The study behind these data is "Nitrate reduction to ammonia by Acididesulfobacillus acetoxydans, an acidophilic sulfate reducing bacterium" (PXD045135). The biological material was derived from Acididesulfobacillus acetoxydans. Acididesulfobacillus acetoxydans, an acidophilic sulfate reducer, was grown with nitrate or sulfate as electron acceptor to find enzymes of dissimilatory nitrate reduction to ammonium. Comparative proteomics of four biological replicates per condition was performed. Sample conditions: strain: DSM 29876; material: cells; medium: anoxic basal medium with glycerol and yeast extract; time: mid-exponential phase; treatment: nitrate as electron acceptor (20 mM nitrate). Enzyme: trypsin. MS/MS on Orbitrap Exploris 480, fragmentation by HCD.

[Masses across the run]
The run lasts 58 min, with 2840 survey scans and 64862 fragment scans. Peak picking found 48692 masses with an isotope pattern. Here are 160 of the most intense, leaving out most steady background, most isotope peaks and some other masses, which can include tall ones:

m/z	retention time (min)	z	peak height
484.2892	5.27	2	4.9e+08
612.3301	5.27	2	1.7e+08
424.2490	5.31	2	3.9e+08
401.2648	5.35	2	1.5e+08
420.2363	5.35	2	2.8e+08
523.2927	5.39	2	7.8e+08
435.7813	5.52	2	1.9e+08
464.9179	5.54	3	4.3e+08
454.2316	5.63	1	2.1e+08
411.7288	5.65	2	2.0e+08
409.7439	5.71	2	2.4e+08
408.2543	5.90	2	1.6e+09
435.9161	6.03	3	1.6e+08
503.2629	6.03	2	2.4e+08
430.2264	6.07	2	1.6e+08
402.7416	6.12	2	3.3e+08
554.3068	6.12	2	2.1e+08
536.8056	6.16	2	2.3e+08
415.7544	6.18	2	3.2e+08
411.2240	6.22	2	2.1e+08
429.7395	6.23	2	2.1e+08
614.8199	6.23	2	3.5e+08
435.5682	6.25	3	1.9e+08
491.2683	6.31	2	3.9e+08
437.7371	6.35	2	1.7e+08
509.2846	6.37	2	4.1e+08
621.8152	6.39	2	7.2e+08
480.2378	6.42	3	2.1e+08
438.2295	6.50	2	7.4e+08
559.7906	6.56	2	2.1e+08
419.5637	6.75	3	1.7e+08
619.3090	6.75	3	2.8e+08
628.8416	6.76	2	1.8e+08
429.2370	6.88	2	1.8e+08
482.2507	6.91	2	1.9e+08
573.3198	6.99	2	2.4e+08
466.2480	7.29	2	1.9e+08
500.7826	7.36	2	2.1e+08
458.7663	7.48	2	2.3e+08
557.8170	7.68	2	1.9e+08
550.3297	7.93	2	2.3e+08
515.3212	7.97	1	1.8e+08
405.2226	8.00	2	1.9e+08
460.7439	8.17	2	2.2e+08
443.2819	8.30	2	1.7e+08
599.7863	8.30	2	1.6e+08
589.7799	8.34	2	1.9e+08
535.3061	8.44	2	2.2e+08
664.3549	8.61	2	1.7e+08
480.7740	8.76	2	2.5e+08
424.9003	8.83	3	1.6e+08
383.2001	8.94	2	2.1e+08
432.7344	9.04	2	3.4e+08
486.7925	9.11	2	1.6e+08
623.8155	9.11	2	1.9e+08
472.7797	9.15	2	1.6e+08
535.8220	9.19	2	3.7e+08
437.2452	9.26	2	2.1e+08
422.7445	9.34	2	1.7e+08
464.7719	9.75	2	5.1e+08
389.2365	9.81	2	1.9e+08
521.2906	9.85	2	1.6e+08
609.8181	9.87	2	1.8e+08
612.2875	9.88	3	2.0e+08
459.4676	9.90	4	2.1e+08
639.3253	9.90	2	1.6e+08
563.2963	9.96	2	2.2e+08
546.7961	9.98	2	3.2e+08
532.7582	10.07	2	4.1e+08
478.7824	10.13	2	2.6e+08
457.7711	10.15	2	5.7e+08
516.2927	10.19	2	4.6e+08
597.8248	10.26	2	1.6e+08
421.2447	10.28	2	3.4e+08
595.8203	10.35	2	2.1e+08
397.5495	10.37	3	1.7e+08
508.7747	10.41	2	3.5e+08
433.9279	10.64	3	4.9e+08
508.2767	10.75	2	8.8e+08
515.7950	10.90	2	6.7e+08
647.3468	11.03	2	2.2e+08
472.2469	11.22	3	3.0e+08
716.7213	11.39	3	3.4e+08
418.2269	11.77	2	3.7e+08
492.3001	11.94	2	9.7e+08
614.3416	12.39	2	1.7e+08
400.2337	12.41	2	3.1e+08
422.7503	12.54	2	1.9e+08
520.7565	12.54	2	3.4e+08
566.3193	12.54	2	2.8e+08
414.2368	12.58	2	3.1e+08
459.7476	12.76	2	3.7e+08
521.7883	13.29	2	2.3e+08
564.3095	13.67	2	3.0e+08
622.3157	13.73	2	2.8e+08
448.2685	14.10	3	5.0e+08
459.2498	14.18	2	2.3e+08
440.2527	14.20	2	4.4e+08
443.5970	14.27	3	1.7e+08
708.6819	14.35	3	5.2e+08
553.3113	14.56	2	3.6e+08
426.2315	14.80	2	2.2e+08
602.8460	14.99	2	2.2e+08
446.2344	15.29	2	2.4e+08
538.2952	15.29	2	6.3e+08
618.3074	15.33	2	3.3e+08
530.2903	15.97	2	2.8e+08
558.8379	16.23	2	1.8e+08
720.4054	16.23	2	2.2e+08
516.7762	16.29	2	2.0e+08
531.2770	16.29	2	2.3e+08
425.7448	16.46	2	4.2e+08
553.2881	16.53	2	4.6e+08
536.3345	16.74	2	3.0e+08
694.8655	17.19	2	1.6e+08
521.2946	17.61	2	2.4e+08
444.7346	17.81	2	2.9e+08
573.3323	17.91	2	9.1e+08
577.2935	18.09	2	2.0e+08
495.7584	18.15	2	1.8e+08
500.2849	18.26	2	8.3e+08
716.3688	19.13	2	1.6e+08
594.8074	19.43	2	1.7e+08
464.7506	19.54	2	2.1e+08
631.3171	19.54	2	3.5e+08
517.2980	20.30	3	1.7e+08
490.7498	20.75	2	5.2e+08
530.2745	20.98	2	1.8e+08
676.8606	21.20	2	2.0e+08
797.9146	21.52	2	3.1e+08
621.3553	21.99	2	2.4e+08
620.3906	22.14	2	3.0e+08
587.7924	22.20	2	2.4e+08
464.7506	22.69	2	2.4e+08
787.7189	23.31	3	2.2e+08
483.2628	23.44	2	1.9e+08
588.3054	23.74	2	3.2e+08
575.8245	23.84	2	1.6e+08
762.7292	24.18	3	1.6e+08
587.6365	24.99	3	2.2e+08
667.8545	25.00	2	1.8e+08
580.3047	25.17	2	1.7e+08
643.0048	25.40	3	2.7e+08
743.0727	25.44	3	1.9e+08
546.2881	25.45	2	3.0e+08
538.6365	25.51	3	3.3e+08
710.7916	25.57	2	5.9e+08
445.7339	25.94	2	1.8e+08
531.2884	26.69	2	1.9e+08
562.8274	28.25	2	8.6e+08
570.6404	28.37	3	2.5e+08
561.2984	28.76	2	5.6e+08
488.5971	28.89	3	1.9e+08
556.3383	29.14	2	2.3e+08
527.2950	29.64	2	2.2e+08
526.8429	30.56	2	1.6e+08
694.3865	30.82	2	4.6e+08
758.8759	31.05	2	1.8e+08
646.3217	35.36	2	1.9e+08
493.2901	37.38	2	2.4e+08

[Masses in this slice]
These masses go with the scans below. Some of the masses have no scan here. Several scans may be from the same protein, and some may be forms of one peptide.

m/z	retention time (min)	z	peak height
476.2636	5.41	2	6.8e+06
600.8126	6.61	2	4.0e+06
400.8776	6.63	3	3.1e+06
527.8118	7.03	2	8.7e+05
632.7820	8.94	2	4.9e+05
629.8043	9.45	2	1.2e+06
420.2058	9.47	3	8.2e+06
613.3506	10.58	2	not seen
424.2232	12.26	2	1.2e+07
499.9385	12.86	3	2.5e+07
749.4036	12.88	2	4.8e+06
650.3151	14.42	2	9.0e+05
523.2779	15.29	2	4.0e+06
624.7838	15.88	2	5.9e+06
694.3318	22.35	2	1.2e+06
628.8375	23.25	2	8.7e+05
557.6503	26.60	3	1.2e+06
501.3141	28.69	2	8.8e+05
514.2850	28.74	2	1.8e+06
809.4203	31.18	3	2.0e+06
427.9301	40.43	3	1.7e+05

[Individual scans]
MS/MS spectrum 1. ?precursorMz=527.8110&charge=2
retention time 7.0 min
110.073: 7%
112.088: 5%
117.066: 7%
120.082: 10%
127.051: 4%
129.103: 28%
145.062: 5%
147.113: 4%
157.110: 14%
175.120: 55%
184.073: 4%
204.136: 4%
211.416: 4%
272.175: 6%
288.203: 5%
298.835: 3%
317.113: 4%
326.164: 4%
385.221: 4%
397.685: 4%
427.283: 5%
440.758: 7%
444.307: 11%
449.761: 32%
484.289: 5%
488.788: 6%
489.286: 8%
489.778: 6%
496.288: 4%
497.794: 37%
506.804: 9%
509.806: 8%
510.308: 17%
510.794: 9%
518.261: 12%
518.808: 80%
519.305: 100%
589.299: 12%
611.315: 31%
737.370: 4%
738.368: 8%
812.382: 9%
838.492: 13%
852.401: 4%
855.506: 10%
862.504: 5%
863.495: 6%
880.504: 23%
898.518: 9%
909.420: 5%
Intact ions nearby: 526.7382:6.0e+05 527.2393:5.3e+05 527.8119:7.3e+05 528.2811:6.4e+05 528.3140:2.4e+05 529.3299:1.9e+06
Fragment ions:
| m/z | ion |
|---|---|
| 112.09 | immonium R-NH3 |
| 157.11 | y1-H2O |
| 175.12 | y1 |
| 385.22 | internal-DLR |
| 427.28 | y3-NH3 |
| 440.76 | b7++ |
| 444.31 | y3 |
| 449.76 | y7++ |
| 496.29 | b4 |
| 518.81 | p-H2O++ |
| 519.31 | p-NH3++ |
| 611.32 | b5 |
| 862.50 | b7-H2O |
| 880.50 | b7 |
| 898.52 | y7 |
Peptide matches:
1. RPIEDLRR | fair

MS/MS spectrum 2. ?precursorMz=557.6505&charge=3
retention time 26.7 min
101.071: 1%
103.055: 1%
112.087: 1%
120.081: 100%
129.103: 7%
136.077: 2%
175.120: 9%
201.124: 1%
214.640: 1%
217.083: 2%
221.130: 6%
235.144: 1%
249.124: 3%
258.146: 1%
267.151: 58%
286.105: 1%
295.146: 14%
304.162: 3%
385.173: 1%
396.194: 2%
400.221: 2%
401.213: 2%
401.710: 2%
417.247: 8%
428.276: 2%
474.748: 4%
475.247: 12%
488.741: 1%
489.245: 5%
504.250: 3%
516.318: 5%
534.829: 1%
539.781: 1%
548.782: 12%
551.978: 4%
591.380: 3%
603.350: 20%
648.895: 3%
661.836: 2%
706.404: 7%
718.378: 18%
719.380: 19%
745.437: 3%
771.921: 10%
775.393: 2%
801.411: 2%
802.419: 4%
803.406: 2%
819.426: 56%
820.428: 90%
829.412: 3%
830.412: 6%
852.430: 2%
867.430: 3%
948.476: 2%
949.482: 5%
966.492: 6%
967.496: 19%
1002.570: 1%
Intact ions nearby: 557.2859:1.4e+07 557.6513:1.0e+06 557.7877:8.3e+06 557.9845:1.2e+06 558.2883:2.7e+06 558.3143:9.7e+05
Fragment ions:
| m/z | ion |
|---|---|
| 112.09 | immonium R-NH3 |
| 175.12 | y1 |
| 214.64 | y3++ |
| 428.28 | y3 |
| 534.83 | y9++ |
| 551.98 | p-NH3+++ |
| 591.38 | y10++ |
| 648.90 | y11++ |
| 706.40 | y12++ |
| 771.92 | y13++ |
| 803.41 | b7 |
Peptide matches:
1. KMDDLTVVILDRPR | good
Another precursor seems to contribute: FFTDSVLER (2+, m/z 557.28): b2 295.15, y2 304.16, b3 396.19, y3 417.25, y4 516.32, y5 603.35, y6 718.38, y7 819.43, y8 966.49

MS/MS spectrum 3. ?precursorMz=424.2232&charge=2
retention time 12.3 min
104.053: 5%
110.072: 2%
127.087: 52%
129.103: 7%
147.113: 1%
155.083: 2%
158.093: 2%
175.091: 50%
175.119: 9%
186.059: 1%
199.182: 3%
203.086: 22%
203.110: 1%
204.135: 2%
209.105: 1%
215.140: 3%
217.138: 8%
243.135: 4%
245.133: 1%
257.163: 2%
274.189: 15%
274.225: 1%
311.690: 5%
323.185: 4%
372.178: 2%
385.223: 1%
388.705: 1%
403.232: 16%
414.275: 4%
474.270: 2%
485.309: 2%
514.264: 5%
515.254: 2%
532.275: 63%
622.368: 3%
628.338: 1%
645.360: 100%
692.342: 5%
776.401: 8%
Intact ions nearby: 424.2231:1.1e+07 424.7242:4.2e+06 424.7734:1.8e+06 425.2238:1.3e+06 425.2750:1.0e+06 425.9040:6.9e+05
Fragment ions:
| m/z | ion |
|---|---|
| 104.05 | immonium M |
| 158.09 | y1-NH3 |
| 175.09 | a2 |
| 175.12 | y1 |
| 203.09 | b2 |
| 215.14 | internal-IE-CO |
| 217.14 | internal-MI-CO |
| 243.14 | internal-IE |
| 245.13 | internal-MI |
| 257.16 | y2-NH3 |
| 274.19 | y2 |
| 323.19 | y5++ |
| 372.18 | internal-IEE |
| 385.22 | y3-H2O |
| 388.71 | y6++ |
| 403.23 | y3 |
| 514.26 | y4-H2O |
| 515.25 | y4-NH3 |
| 532.28 | y4 |
| 628.34 | y5-NH3 |
| 645.36 | y5 |
| 776.40 | y6 |
Peptide matches:
1. AMIEEVR | firm

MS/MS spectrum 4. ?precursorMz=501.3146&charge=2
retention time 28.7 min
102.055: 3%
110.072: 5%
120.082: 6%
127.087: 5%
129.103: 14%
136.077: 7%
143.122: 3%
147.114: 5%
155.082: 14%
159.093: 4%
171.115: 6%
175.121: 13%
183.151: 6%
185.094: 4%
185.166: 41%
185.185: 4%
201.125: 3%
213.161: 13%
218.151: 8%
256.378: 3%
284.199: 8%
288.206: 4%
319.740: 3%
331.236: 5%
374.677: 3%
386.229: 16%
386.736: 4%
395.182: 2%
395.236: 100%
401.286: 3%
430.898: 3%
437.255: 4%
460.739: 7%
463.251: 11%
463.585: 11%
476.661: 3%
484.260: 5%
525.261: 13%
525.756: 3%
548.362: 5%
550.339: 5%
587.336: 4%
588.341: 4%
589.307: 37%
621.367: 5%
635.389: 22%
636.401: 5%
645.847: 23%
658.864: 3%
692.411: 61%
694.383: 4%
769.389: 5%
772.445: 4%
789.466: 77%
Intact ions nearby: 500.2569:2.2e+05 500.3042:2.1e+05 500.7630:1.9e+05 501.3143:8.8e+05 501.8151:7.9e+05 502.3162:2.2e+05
Fragment ions:
| m/z | ion |
|---|---|
| 120.08 | immonium F |
| 127.09 | internal-PG-CO |
| 155.08 | internal-PG |
| 175.12 | y1 |
| 185.17 | a2 |
| 213.16 | b2 |
| 288.21 | y2 |
| 386.23 | y7-H2O++ |
| 395.24 | y7++ |
| 401.29 | y3 |
| 548.36 | y4 |
| 635.39 | y5 |
| 692.41 | y6 |
| 772.45 | y7-NH3 |
| 789.47 | y7 |
Peptide matches:
1. LVPGSFILR | firm

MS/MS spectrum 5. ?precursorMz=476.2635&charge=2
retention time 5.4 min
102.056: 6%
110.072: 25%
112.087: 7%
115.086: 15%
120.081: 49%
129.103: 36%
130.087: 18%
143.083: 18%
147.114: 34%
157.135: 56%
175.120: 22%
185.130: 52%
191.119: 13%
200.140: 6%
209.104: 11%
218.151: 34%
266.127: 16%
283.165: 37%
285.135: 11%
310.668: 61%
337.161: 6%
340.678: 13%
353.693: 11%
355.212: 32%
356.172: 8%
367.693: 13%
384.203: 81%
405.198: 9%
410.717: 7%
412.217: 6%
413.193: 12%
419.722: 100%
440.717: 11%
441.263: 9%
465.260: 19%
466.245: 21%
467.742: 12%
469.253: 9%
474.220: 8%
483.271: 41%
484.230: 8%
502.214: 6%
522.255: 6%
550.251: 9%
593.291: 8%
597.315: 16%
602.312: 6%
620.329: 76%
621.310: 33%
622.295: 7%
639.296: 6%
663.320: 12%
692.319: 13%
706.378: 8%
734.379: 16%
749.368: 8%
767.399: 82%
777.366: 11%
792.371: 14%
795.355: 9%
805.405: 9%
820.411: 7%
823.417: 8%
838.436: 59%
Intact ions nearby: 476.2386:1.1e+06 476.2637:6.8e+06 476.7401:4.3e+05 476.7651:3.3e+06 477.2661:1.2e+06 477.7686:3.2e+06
Fragment ions:
| m/z | ion |
|---|---|
| 110.07 | immonium H |
| 120.08 | immonium F |
| 129.10 | y1-H2O |
| 130.09 | y1-NH3 |
| 147.11 | y1 |
| 157.14 | a2 |
| 185.13 | b2 |
| 200.14 | y2-H2O |
| 209.10 | internal-HA |
| 218.15 | y2 |
| 266.13 | internal-HQ |
| 285.14 | internal-FH |
| 310.67 | y5++ |
| 355.21 | y3 |
| 356.17 | internal-AFH |
| 367.69 | b6++ |
| 384.20 | y6++ |
| 413.19 | internal-FHQ |
| 419.72 | y7++ |
| 441.26 | a4 |
| 465.26 | y4-H2O |
| 466.25 | y4-NH3 |
| 469.25 | b4 |
| 474.22 | internal-HQHA |
| 483.27 | y4 |
| 484.23 | internal-AFHQ |
| 597.32 | b5 |
| 620.33 | y5 |
| 706.38 | a6 |
| 734.38 | b6 |
| 767.40 | y6 |
| 838.44 | y7 |
Peptide matches:
1. IAFHQHAK | firm

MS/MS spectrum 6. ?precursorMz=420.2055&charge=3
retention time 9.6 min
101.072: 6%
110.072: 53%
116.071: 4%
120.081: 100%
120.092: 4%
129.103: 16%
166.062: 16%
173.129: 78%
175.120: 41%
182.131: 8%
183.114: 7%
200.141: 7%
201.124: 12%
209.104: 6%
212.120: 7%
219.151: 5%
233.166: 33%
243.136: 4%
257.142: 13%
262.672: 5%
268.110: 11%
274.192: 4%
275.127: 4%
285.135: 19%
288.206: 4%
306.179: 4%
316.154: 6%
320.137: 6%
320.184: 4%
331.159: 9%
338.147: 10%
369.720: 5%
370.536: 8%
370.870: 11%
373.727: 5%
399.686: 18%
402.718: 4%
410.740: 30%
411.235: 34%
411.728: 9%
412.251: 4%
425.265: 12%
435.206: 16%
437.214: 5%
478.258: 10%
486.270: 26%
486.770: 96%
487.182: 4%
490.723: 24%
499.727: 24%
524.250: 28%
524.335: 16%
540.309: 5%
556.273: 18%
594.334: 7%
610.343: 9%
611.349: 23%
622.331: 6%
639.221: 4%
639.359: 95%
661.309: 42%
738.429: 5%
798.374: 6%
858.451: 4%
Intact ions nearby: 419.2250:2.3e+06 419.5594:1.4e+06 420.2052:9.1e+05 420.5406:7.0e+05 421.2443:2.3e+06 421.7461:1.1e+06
Fragment ions:
| m/z | ion |
|---|---|
| 110.07 | immonium H |
| 120.08 | immonium F |
| 175.12 | y1 |
| 233.17 | a2 |
| 320.14 | internal-EAH-H2O |
| 331.16 | y5++ |
| 338.15 | internal-EAH |
| 399.69 | y6++ |
| 435.21 | y7++ |
| 437.21 | y3 |
| 490.72 | y8-H2O++ |
| 499.73 | y8++ |
| 524.25 | y4 |
| 556.27 | y9++ |
| 661.31 | y5 |
| 798.37 | y6 |
Peptide matches:
1. FIEAHHSFDR | firm
Another precursor seems to contribute: TVDVHIR (2+, m/z 420.24): b2 201.12, y2 288.21, b3 316.15, y3 425.27, y4 524.34, y5 639.36, y6 738.43

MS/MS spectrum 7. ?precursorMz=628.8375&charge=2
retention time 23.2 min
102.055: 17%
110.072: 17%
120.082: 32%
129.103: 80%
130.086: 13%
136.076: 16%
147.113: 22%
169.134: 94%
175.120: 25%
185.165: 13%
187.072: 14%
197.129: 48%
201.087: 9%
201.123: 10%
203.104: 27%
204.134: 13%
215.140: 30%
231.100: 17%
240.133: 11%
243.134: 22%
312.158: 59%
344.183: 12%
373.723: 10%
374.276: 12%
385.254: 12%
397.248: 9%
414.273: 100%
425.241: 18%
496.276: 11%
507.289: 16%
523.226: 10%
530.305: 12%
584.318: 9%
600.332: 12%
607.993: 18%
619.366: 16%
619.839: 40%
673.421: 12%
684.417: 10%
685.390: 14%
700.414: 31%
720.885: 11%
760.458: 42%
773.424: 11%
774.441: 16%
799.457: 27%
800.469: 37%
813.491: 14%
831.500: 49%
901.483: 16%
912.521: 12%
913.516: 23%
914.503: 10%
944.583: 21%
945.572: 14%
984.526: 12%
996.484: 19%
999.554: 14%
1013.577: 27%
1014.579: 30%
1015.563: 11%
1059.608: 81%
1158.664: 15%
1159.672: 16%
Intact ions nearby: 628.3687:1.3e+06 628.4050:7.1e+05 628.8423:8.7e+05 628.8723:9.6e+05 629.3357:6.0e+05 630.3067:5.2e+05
Fragment ions:
| m/z | ion |
|---|---|
| 102.06 | immonium E |
| 175.12 | y1 |
| 619.84 | p-H2O++ |
| 700.41 | y8 |
| 813.49 | y9 |
| 999.55 | y11 |
Peptide matches:
1. QEGELGAALAAAR | tentative

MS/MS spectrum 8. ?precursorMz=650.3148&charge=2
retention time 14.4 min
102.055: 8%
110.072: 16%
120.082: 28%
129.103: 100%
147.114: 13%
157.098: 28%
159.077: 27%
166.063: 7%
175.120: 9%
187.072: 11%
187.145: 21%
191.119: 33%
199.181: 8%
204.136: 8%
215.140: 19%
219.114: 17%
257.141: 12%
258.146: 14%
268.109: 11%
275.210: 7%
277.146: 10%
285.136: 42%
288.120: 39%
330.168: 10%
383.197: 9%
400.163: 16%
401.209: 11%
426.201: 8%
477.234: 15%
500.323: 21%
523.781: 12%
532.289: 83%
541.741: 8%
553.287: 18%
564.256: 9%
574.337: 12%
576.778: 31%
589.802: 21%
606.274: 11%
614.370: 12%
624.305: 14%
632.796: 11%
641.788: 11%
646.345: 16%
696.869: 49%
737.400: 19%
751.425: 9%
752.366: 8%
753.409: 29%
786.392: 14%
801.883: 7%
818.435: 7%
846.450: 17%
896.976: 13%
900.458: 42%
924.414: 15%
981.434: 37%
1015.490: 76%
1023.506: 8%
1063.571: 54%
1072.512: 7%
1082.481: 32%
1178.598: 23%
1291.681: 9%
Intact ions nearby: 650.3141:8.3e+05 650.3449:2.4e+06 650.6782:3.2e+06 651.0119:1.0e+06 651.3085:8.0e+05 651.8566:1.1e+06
Fragment ions:
| m/z | ion |
|---|---|
| 110.07 | immonium H |
| 120.08 | immonium F |
| 175.12 | y1 |
| 257.14 | a2 |
| 285.14 | b2 |
| 400.16 | b3 |
| 574.34 | y5 |
| 576.78 | y9++ |
| 737.40 | y6 |
| 900.46 | y7 |
| 1015.49 | y8 |
Peptide matches:
1. FHDYYATVQR | firm
Another precursor seems to contribute: GVTGEITIDPNTHNPQKK (3+, m/z 650.34): y1 147.11, b2 157.10, b3 258.15, y2 275.21, y4 500.32, y6 751.43, y9 1063.57, y10 1178.60, y11 1291.68

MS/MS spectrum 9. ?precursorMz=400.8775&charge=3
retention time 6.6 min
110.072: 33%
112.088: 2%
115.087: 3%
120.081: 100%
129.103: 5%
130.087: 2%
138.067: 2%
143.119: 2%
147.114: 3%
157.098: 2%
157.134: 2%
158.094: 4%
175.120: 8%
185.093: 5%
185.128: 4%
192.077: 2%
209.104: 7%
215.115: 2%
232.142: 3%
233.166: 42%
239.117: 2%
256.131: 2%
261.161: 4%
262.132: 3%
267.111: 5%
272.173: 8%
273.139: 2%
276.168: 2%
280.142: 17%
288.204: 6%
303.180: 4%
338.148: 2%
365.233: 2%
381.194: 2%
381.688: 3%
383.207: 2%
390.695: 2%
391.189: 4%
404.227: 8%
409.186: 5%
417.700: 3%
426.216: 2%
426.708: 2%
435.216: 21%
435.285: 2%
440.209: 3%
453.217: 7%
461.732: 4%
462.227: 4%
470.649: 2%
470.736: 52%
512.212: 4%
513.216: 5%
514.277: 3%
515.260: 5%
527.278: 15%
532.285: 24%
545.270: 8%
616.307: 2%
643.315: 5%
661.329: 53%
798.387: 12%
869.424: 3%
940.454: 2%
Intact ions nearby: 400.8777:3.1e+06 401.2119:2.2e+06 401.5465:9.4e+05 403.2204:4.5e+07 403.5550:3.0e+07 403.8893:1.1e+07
Fragment ions:
| m/z | ion |
|---|---|
| 110.07 | immonium H |
| 112.09 | immonium R-NH3 |
| 120.08 | immonium F |
| 157.13 | internal-IA-CO |
| 158.09 | y1-NH3 |
| 175.12 | y1 |
| 185.13 | internal-IA |
| 209.10 | internal-AH |
| 215.12 | y2-NH3 |
| 232.14 | y2 |
| 233.17 | a2 |
| 239.12 | internal-HE-CO |
| 261.16 | b2 |
| 267.11 | internal-HE |
| 280.14 | internal-AAH |
| 303.18 | y3 |
| 338.15 | internal-AHE |
| 391.19 | y7-NH3++ |
| 404.23 | y4 |
| 409.19 | internal-AAHE |
| 426.22 | y8-H2O++ |
| 426.71 | y8-NH3++ |
| 435.22 | y8++ |
| 461.73 | y9-H2O++ |
| 462.23 | y9-NH3++ |
| 470.74 | y9++ |
| 514.28 | y5-H2O |
| 515.26 | y5-NH3 |
| 527.28 | y10++ |
| 532.29 | y5 |
| 643.32 | y6-H2O |
| 661.33 | y6 |
| 798.39 | y7 |
| 869.42 | y8 |
| 940.45 | y9 |
Peptide matches:
1. FIAAHEQTAGR | firm

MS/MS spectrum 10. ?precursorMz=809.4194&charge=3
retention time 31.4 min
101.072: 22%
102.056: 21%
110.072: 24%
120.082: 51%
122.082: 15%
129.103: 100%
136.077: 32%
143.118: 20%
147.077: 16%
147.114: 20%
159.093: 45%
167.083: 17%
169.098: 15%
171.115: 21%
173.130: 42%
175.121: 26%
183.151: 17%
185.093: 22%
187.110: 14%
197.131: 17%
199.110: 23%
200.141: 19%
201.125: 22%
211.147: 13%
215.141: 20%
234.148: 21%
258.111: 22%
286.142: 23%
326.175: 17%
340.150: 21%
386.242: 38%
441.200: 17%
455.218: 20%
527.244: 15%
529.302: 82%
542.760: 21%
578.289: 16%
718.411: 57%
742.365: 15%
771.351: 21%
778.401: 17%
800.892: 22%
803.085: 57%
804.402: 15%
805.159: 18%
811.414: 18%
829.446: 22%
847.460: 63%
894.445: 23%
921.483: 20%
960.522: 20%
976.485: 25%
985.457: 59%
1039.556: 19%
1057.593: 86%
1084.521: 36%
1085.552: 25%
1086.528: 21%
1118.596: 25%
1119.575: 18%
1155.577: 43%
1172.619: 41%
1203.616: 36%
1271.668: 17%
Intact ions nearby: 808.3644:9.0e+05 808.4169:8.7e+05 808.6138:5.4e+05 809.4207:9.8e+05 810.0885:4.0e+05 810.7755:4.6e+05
Fragment ions:
| m/z | ion |
|---|---|
| 102.06 | immonium E |
| 129.10 | y1-H2O |
| 143.12 | a2 |
| 147.11 | y1 |
| 167.08 | internal-SP-H2O |
| 169.10 | internal-VS-H2O |
| 171.12 | b2 |
| 183.15 | internal-PL-CO |
| 185.09 | internal-SP |
| 187.11 | internal-VS |
| 211.15 | internal-PL |
| 215.14 | y4-NH3++ |
| 234.15 | y2 |
| 286.14 | internal-DVA |
| 326.18 | internal-PEV |
| 441.20 | internal-PEVD |
| 455.22 | internal-DPLE |
| 527.24 | b6-H2O |
| 529.30 | y10++ |
| 578.29 | y11-NH3++ |
| 718.41 | y7 |
| 771.35 | b8 |
| 829.45 | y8-H2O |
| 847.46 | y8 |
| 960.52 | y9 |
| 976.49 | y19-NH3++ |
| 985.46 | b10 |
| 1057.59 | y10 |
| 1084.52 | b11 |
| 1119.58 | y22-H2O++ |
| 1155.58 | y11-NH3 |
| 1172.62 | y11 |
| 1271.67 | y12 |
Peptide matches:
1. LGTGESPEVDVAVDPLEGTNIVSK | firm

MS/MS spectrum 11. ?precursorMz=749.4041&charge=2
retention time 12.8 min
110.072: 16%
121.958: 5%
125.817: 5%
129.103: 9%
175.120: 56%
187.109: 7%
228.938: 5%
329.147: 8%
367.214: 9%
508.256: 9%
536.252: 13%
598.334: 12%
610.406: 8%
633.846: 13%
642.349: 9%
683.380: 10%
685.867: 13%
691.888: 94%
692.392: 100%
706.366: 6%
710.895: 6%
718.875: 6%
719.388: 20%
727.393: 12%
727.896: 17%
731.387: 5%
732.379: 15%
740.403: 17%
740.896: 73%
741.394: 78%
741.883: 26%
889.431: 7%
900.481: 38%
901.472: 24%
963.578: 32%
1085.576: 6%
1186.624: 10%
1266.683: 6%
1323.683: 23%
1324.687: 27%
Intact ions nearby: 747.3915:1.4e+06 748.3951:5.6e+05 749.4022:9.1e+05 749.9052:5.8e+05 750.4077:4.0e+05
Fragment ions:
| m/z | ion |
|---|---|
| 110.07 | immonium H |
| 175.12 | y1 |
| 187.11 | a2 |
| 329.15 | b4 |
| 598.33 | b6 |
| 633.85 | y11-NH3++ |
| 642.35 | y11++ |
| 683.38 | y12-NH3++ |
| 691.89 | y12++ |
| 692.39 | y12++ M+1 |
| 740.40 | p-H2O++ |
| 740.90 | p-NH3++ |
| 741.39 | p-NH3++ M+1 |
| 900.48 | y7 |
| 1085.58 | b10 |
| 1186.62 | b11 |
| 1266.68 | y11-NH3 |
| 1323.68 | b12 |
| 1324.69 | b12 M+1 |
Peptide matches:
1. DVGGLRPYQVTHR | firm

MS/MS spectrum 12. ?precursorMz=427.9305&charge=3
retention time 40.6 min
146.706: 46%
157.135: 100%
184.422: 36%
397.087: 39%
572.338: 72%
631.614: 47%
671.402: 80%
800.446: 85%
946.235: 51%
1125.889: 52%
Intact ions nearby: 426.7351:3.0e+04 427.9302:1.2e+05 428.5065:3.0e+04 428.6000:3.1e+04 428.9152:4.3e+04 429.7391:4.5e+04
Fragment ions:
| m/z | ion |
|---|---|
| 157.14 | a2 |
| 572.34 | y4 |
| 671.40 | y5 |
| 800.45 | y6 |
Peptide matches:
1. ALALLEVFHLR | good

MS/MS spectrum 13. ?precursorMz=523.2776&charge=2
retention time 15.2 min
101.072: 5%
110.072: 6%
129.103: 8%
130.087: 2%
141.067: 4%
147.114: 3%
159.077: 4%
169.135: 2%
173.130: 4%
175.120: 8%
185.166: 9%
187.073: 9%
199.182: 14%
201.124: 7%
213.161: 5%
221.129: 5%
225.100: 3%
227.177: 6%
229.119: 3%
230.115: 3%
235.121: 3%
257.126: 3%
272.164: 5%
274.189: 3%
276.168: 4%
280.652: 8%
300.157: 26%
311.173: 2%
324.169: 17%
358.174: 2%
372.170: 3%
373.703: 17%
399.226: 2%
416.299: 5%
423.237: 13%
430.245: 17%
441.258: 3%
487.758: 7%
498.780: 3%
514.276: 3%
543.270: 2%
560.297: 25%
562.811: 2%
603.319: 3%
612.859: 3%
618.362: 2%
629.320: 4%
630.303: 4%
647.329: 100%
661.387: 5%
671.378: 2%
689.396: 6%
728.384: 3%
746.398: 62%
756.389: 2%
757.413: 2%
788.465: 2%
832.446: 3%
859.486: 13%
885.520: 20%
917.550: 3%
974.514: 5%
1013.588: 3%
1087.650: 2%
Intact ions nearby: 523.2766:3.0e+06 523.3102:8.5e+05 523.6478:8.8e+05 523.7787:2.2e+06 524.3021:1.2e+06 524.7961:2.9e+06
Fragment ions:
| m/z | ion |
|---|---|
| 110.07 | immonium H |
| 159.08 | a2 |
| 175.12 | y1 |
| 185.17 | internal-IV-CO |
| 187.07 | b2 |
| 201.12 | internal-DI-CO |
| 213.16 | internal-IV |
| 225.10 | internal-SH |
| 229.12 | internal-DI |
| 272.16 | a3 |
| 276.17 | y2 |
| 280.65 | y4++ |
| 300.16 | b3 |
| 324.17 | y5++ |
| 372.17 | internal-SHF |
| 373.70 | y6++ |
| 399.23 | b4 |
| 423.24 | y3 |
| 430.25 | y7++ |
| 487.76 | y8++ |
| 514.28 | p-H2O++ |
| 543.27 | y4-NH3 |
| 560.30 | y4 |
| 629.32 | y5-H2O |
| 630.30 | y5-NH3 |
| 647.33 | y5 |
| 728.38 | y6-H2O |
| 746.40 | y6 |
| 859.49 | y7 |
| 974.51 | y8 |
Peptide matches:
1. ADIVSHFTR | firm
Another precursor seems to contribute: LIVTQQPVASDIRK (3+, m/z 523.31): y1 147.11, b2 227.18, y3 416.30, y5 618.36, y6 689.40, y7 788.47, y8 885.52

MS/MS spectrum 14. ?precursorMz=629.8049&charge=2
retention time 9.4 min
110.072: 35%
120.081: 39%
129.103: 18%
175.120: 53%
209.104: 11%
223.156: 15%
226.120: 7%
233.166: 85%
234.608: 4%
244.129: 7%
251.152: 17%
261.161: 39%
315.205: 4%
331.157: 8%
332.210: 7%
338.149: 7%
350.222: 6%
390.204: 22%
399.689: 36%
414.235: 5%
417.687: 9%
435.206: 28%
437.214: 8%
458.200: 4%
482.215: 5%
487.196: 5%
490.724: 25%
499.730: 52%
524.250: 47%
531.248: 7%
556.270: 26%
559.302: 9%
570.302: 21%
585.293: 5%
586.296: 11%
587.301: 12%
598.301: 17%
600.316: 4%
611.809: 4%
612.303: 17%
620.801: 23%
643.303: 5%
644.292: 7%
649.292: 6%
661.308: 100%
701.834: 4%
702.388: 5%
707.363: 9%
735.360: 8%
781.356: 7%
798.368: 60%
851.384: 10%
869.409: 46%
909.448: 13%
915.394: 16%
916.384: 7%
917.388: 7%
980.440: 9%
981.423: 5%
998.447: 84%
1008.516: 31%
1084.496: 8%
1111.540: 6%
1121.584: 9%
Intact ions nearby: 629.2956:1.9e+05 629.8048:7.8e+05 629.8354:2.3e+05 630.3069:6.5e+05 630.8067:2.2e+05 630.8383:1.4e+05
Same neutral mass as scan 6, in a different charge state and at about the same time. Recurring here: scan 6's y4, y5, y5++, y6, y6++, y7++, y8++ and y9++.
Fragment ions:
| m/z | ion |
|---|---|
| 110.07 | immonium H |
| 120.08 | immonium F |
| 175.12 | y1 |
| 209.10 | internal-AH |
| 233.17 | a2 |
| 261.16 | b2 |
| 331.16 | y5++ |
| 338.15 | internal-EAH |
| 390.20 | b3 |
| 399.69 | y6++ |
| 435.21 | y7++ |
| 437.21 | y3 |
| 487.20 | internal-HSFD |
| 490.72 | y8-H2O++ |
| 499.73 | y8++ |
| 524.25 | y4 |
| 556.27 | y9++ |
| 570.30 | a5 |
| 598.30 | b5 |
| 620.80 | p-H2O++ |
| 643.30 | y5-H2O |
| 661.31 | y5 |
| 707.36 | a6 |
| 735.36 | b6 |
| 798.37 | y6 |
| 869.41 | y7 |
| 980.44 | y8-H2O |
| 981.42 | y8-NH3 |
| 998.45 | y8 |
| 1084.50 | b9 |
| 1111.54 | y9 |
Peptide matches:
1. FIEAHHSFDR | firm

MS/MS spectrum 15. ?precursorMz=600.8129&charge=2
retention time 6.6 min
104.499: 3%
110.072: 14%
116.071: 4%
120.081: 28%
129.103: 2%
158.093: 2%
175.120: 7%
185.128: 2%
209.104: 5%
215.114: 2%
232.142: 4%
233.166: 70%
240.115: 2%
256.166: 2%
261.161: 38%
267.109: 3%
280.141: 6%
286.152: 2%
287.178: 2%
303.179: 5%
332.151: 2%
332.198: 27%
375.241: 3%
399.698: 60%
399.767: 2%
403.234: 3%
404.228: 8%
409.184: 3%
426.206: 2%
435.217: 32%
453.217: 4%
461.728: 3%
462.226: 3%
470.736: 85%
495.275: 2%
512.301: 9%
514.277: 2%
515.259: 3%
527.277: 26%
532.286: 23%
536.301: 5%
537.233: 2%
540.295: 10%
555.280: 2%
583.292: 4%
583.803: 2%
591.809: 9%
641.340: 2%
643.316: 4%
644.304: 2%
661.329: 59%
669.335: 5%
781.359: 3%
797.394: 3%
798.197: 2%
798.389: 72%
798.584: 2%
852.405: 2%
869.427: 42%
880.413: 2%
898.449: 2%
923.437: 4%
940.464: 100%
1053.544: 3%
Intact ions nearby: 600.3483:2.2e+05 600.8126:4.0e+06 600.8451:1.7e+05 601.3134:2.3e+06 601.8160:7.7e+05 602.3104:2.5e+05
The same neutral mass as scan 9, in a different charge state and at about the same time. Shared peaks include that scan's y5, y6, y7, y8, y8++, y9, y9++ and y10++.
Fragment ions:
| m/z | ion |
|---|---|
| 110.07 | immonium H |
| 120.08 | immonium F |
| 158.09 | y1-NH3 |
| 175.12 | y1 |
| 185.13 | internal-IA |
| 209.10 | internal-AH |
| 215.11 | y2-NH3 |
| 232.14 | y2 |
| 233.17 | a2 |
| 256.17 | internal-IAA |
| 261.16 | b2 |
| 267.11 | internal-HE |
| 280.14 | internal-AAH |
| 286.15 | y3-NH3 |
| 303.18 | y3 |
| 332.20 | b3 |
| 375.24 | a4 |
| 399.70 | y7++ |
| 403.23 | b4 |
| 404.23 | y4 |
| 409.18 | internal-AAHE |
| 435.22 | y8++ |
| 461.73 | y9-H2O++ |
| 462.23 | y9-NH3++ |
| 470.74 | y9++ |
| 512.30 | a5 |
| 514.28 | y5-H2O |
| 515.26 | y5-NH3 |
| 527.28 | y10++ |
| 532.29 | y5 |
| 540.30 | b5 |
| 591.81 | p-H2O++ |
| 641.34 | a6 |
| 643.32 | y6-H2O |
| 644.30 | y6-NH3 |
| 661.33 | y6 |
| 669.34 | b6 |
| 781.36 | y7-NH3 |
| 797.39 | b7 |
| 798.39 | y7 |
| 852.41 | y8-NH3 |
| 869.43 | y8 |
| 898.45 | b8 |
| 923.44 | y9-NH3 |
| 940.46 | y9 |
| 1053.54 | y10 |
Peptide matches:
1. FIAAHEQTAGR | firm

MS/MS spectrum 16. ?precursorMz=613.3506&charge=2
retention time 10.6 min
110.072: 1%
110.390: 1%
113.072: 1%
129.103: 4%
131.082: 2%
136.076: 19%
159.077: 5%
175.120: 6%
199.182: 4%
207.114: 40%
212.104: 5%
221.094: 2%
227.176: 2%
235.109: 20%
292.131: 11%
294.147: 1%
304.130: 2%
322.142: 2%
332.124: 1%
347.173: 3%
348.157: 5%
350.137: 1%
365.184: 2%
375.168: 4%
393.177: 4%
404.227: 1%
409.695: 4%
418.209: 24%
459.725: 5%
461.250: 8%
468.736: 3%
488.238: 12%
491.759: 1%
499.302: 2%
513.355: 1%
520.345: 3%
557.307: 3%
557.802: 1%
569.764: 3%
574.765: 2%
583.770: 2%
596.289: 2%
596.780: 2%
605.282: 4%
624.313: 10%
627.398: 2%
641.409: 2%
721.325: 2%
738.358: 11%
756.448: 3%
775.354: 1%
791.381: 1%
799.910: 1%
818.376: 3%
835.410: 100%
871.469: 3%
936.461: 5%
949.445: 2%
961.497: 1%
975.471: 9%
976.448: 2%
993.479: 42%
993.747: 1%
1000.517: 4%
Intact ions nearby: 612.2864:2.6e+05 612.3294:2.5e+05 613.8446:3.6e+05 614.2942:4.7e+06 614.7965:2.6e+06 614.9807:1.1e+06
Fragment ions:
| m/z | ion |
|---|---|
| 175.12 | y1 |
| 499.30 | y5 |
| 627.40 | y6 |
Peptide matches:
1. LADEAVKAPGVR | good
Another precursor seems to contribute: AYGTPNYGTQR (2+, m/z 614.29): b2 235.11, b3 292.13, b4 393.18, y3 404.23, y4 461.25, y5 624.31, y7 835.41, y9 993.48

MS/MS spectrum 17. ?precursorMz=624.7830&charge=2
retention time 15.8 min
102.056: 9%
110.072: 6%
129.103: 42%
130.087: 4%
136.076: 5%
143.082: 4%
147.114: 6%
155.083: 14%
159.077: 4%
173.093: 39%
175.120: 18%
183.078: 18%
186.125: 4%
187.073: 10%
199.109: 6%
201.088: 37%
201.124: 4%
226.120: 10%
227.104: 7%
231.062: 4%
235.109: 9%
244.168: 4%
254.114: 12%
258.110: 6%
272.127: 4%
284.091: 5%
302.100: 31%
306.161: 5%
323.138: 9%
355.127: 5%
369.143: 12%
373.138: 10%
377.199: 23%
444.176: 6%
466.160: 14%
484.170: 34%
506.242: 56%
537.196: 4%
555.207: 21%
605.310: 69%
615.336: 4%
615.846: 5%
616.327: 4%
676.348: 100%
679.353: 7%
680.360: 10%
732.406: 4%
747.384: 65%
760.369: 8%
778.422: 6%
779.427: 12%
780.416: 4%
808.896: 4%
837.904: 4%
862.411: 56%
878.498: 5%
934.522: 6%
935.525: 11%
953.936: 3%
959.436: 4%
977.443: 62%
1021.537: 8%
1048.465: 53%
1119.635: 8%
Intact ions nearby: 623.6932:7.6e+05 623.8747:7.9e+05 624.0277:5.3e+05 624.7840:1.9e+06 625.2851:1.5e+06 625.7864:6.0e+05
Fragment ions:
| m/z | ion |
|---|---|
| 102.06 | a1 |
| 143.08 | internal-AA |
| 159.08 | internal-AD-CO |
| 173.09 | a2 |
| 175.12 | y1 |
| 183.08 | b2-H2O |
| 187.07 | internal-AD |
| 201.09 | b2 |
| 231.06 | internal-DD |
| 254.11 | b3-H2O |
| 258.11 | internal-AAD |
| 272.13 | b3 |
| 302.10 | internal-ADD |
| 306.16 | y2 |
| 369.14 | b4-H2O |
| 373.14 | internal-AADD |
| 377.20 | y3 |
| 484.17 | b5-H2O |
| 506.24 | y4 |
| 555.21 | b6-H2O |
| 605.31 | y5 |
| 676.35 | y6 |
| 747.38 | y7 |
| 862.41 | y8 |
| 959.44 | y9-H2O |
| 977.44 | y9 |
Peptide matches:
1. EAADDAAVEAMR | firm

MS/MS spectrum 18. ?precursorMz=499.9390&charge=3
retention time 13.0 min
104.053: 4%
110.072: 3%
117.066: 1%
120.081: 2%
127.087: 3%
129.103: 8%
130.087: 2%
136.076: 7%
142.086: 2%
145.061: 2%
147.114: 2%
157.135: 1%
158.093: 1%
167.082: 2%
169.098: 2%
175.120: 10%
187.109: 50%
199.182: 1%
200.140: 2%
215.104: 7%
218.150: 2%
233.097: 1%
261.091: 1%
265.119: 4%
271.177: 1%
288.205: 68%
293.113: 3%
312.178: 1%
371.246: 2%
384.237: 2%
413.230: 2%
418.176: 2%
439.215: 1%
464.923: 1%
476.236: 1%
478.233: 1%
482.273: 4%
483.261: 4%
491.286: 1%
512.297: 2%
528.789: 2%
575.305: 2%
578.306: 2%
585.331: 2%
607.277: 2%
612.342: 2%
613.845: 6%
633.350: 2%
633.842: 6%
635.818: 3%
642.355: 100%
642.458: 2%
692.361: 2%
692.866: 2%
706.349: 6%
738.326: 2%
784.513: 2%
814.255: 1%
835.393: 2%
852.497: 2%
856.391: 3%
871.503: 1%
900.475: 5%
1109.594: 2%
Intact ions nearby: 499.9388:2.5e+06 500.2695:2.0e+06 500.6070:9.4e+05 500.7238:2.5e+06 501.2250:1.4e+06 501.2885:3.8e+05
Same neutral mass as scan 11, at another charge and at about the same time. Shared peaks include scan 11's y1, y7 and y11++.
Fragment ions:
| m/z | ion |
|---|---|
| 110.07 | immonium H |
| 136.08 | immonium Y |
| 158.09 | y1-NH3 |
| 175.12 | y1 |
| 187.11 | a2 |
| 215.10 | b2 |
| 312.18 | y2 |
| 384.24 | internal-GGLR |
| 413.23 | y3 |
| 512.30 | y4 |
| 528.79 | y8++ |
| 585.33 | y9++ |
| 613.85 | y10++ |
| 633.35 | y11-H2O++ |
| 633.84 | y11-NH3++ |
| 642.36 | y11++ |
| 900.48 | y7 |
Peptide matches:
1. DVGGLRPYQVTHR | firm

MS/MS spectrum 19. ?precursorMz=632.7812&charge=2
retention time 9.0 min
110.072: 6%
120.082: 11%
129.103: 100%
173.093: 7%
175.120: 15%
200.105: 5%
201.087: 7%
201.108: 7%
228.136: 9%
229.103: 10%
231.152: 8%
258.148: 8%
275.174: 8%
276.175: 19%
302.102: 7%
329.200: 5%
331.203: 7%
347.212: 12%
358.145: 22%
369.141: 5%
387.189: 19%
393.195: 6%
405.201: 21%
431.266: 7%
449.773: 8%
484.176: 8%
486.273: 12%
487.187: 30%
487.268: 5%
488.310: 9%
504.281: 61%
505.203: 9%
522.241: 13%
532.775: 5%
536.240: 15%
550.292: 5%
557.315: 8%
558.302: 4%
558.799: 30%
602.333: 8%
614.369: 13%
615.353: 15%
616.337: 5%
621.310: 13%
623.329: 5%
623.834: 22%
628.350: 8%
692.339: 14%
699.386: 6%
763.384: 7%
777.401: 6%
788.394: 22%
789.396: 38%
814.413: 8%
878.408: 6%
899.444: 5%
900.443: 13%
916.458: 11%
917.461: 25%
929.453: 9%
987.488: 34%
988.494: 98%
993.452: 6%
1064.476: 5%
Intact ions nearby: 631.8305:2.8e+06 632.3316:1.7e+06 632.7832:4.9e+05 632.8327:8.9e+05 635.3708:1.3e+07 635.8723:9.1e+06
Against scan 17, this peptide measures about 16.00 Da heavier. Shared peaks include that scan's b2 and y1. Moved by the same mass: scan 17's y3 to 393.20, y4 to 522.24, y5 to 621.31, y6 to 692.34, y7 to 763.38.
Fragment ions:
| m/z | ion |
|---|---|
| 173.09 | a2 |
| 175.12 | y1 |
| 201.09 | b2 |
| 369.14 | b4-H2O |
| 393.20 | y3 |
| 484.18 | b5-H2O |
| 505.20 | y4-NH3 |
| 522.24 | y4 |
| 621.31 | y5 |
| 628.35 | y6-CH4SO |
| 692.34 | y6 |
| 699.39 | y7-CH4SO |
| 763.38 | y7 |
| 814.41 | y8-CH4SO |
| 878.41 | y8 |
| 993.45 | y9 |
| 1064.48 | y10 |
Peptide matches:
1. EAADDAAVEAM[Oxidation]R | good

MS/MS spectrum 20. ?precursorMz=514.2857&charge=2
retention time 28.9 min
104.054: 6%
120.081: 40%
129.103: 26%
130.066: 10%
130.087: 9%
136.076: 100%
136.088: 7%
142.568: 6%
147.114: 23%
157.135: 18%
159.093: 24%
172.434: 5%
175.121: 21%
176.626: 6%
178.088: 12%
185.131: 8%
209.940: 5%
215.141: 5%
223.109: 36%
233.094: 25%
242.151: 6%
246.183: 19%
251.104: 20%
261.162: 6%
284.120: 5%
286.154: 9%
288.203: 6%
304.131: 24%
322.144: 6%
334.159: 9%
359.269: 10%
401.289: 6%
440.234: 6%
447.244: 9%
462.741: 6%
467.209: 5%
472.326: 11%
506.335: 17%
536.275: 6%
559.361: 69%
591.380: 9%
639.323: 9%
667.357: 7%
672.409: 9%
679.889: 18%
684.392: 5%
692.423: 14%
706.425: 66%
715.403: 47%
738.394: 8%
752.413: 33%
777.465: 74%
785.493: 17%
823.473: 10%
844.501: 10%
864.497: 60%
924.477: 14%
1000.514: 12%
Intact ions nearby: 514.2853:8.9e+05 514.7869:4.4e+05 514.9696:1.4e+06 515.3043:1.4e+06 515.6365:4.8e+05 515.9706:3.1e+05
Fragment ions:
| m/z | ion |
|---|---|
| 120.08 | immonium F |
| 136.08 | immonium Y |
| 157.14 | internal-AI-CO |
| 175.12 | y1 |
| 185.13 | internal-AI |
| 223.11 | a2 |
| 233.09 | b2-H2O |
| 251.10 | b2 |
| 288.20 | y2 |
| 304.13 | b3-H2O |
| 322.14 | b3 |
| 401.29 | y3 |
| 472.33 | y4 |
| 559.36 | y5 |
| 706.43 | y6 |
| 777.47 | y7 |
| 864.50 | y8 |
Peptide matches:
1. YSAFSAILR | firm

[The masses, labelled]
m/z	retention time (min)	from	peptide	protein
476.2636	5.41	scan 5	IAFHQHAK	ABC transporter (A0A8S0VVM5)
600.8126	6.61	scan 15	FIAAHEQTAGR	Regulatory protein DeoR (A0A8S0W215)
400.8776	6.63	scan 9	FIAAHEQTAGR	Regulatory protein DeoR (A0A8S0W215)
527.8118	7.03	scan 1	RPIEDLRR (uncertain)	Regulatory protein DeoR (A0A8S0W215), if the peptide is right
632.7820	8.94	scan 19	EAADDAAVEAM[Oxidation]R	Fructose-1,6-bisphosphatase (A0A8S0W6D3)
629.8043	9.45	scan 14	FIEAHHSFDR	Fructose-1,6-bisphosphatase (A0A8S0W6D3)
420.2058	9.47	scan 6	FIEAHHSFDR	Fructose-1,6-bisphosphatase (A0A8S0W6D3)
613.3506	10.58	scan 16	LADEAVKAPGVR	Biotin carboxylase (A0A8S0WGD9)
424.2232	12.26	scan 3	AMIEEVR	Fructose-1,6-bisphosphatase (A0A8S0W6D3)
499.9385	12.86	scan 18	DVGGLRPYQVTHR	ABC transporter (A0A8S0VVM5)
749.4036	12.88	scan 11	DVGGLRPYQVTHR	ABC transporter (A0A8S0VVM5)
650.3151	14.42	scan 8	FHDYYATVQR	Regulatory protein DeoR (A0A8S0W215)
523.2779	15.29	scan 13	ADIVSHFTR	Regulatory protein DeoR (A0A8S0W215)
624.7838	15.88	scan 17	EAADDAAVEAMR	Fructose-1,6-bisphosphatase (A0A8S0W6D3)
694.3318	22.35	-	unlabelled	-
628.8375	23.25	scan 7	QEGELGAALAAAR (uncertain)	Biotin carboxylase (A0A8S0WGD9), if the peptide is right
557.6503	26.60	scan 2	KMDDLTVVILDRPR	Fructose-1,6-bisphosphatase (A0A8S0W6D3)
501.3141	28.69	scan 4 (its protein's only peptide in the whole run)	LVPGSFILR	Pseudouridine synthase (A0A8S0X011) (rests on one peptide)
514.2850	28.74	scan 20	YSAFSAILR	ABC transporter (A0A8S0VVM5)
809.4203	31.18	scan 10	LGTGESPEVDVAVDPLEGTNIVSK	Fructose-1,6-bisphosphatase (A0A8S0W6D3)
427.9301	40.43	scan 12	ALALLEVFHLR	ABC transporter (A0A8S0VVM5)

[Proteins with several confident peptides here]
- Scans 2, 3, 6, 10, 14, 17 and 19: 5 peptides of Fructose-1,6-bisphosphatase (DEACI_0376, A0A8S0W6D3). These scans cover residues 30-41, 72-95, 153-166, 169-175 and 305-314 of its 324 residues.
- Scans 5, 11, 12, 18 and 20: 4 peptides of ABC transporter (DEACI_0432, A0A8S0VVM5). These scans cover residues 65-77, 100-116 and 131-141 of its 254 residues.
- Scans 8, 9, 13 and 15: 3 peptides of Regulatory protein DeoR (DEACI_0890, A0A8S0W215). These scans cover residues 85-104 and 314-323 of its 391 residues. Scan 1 may belong here too.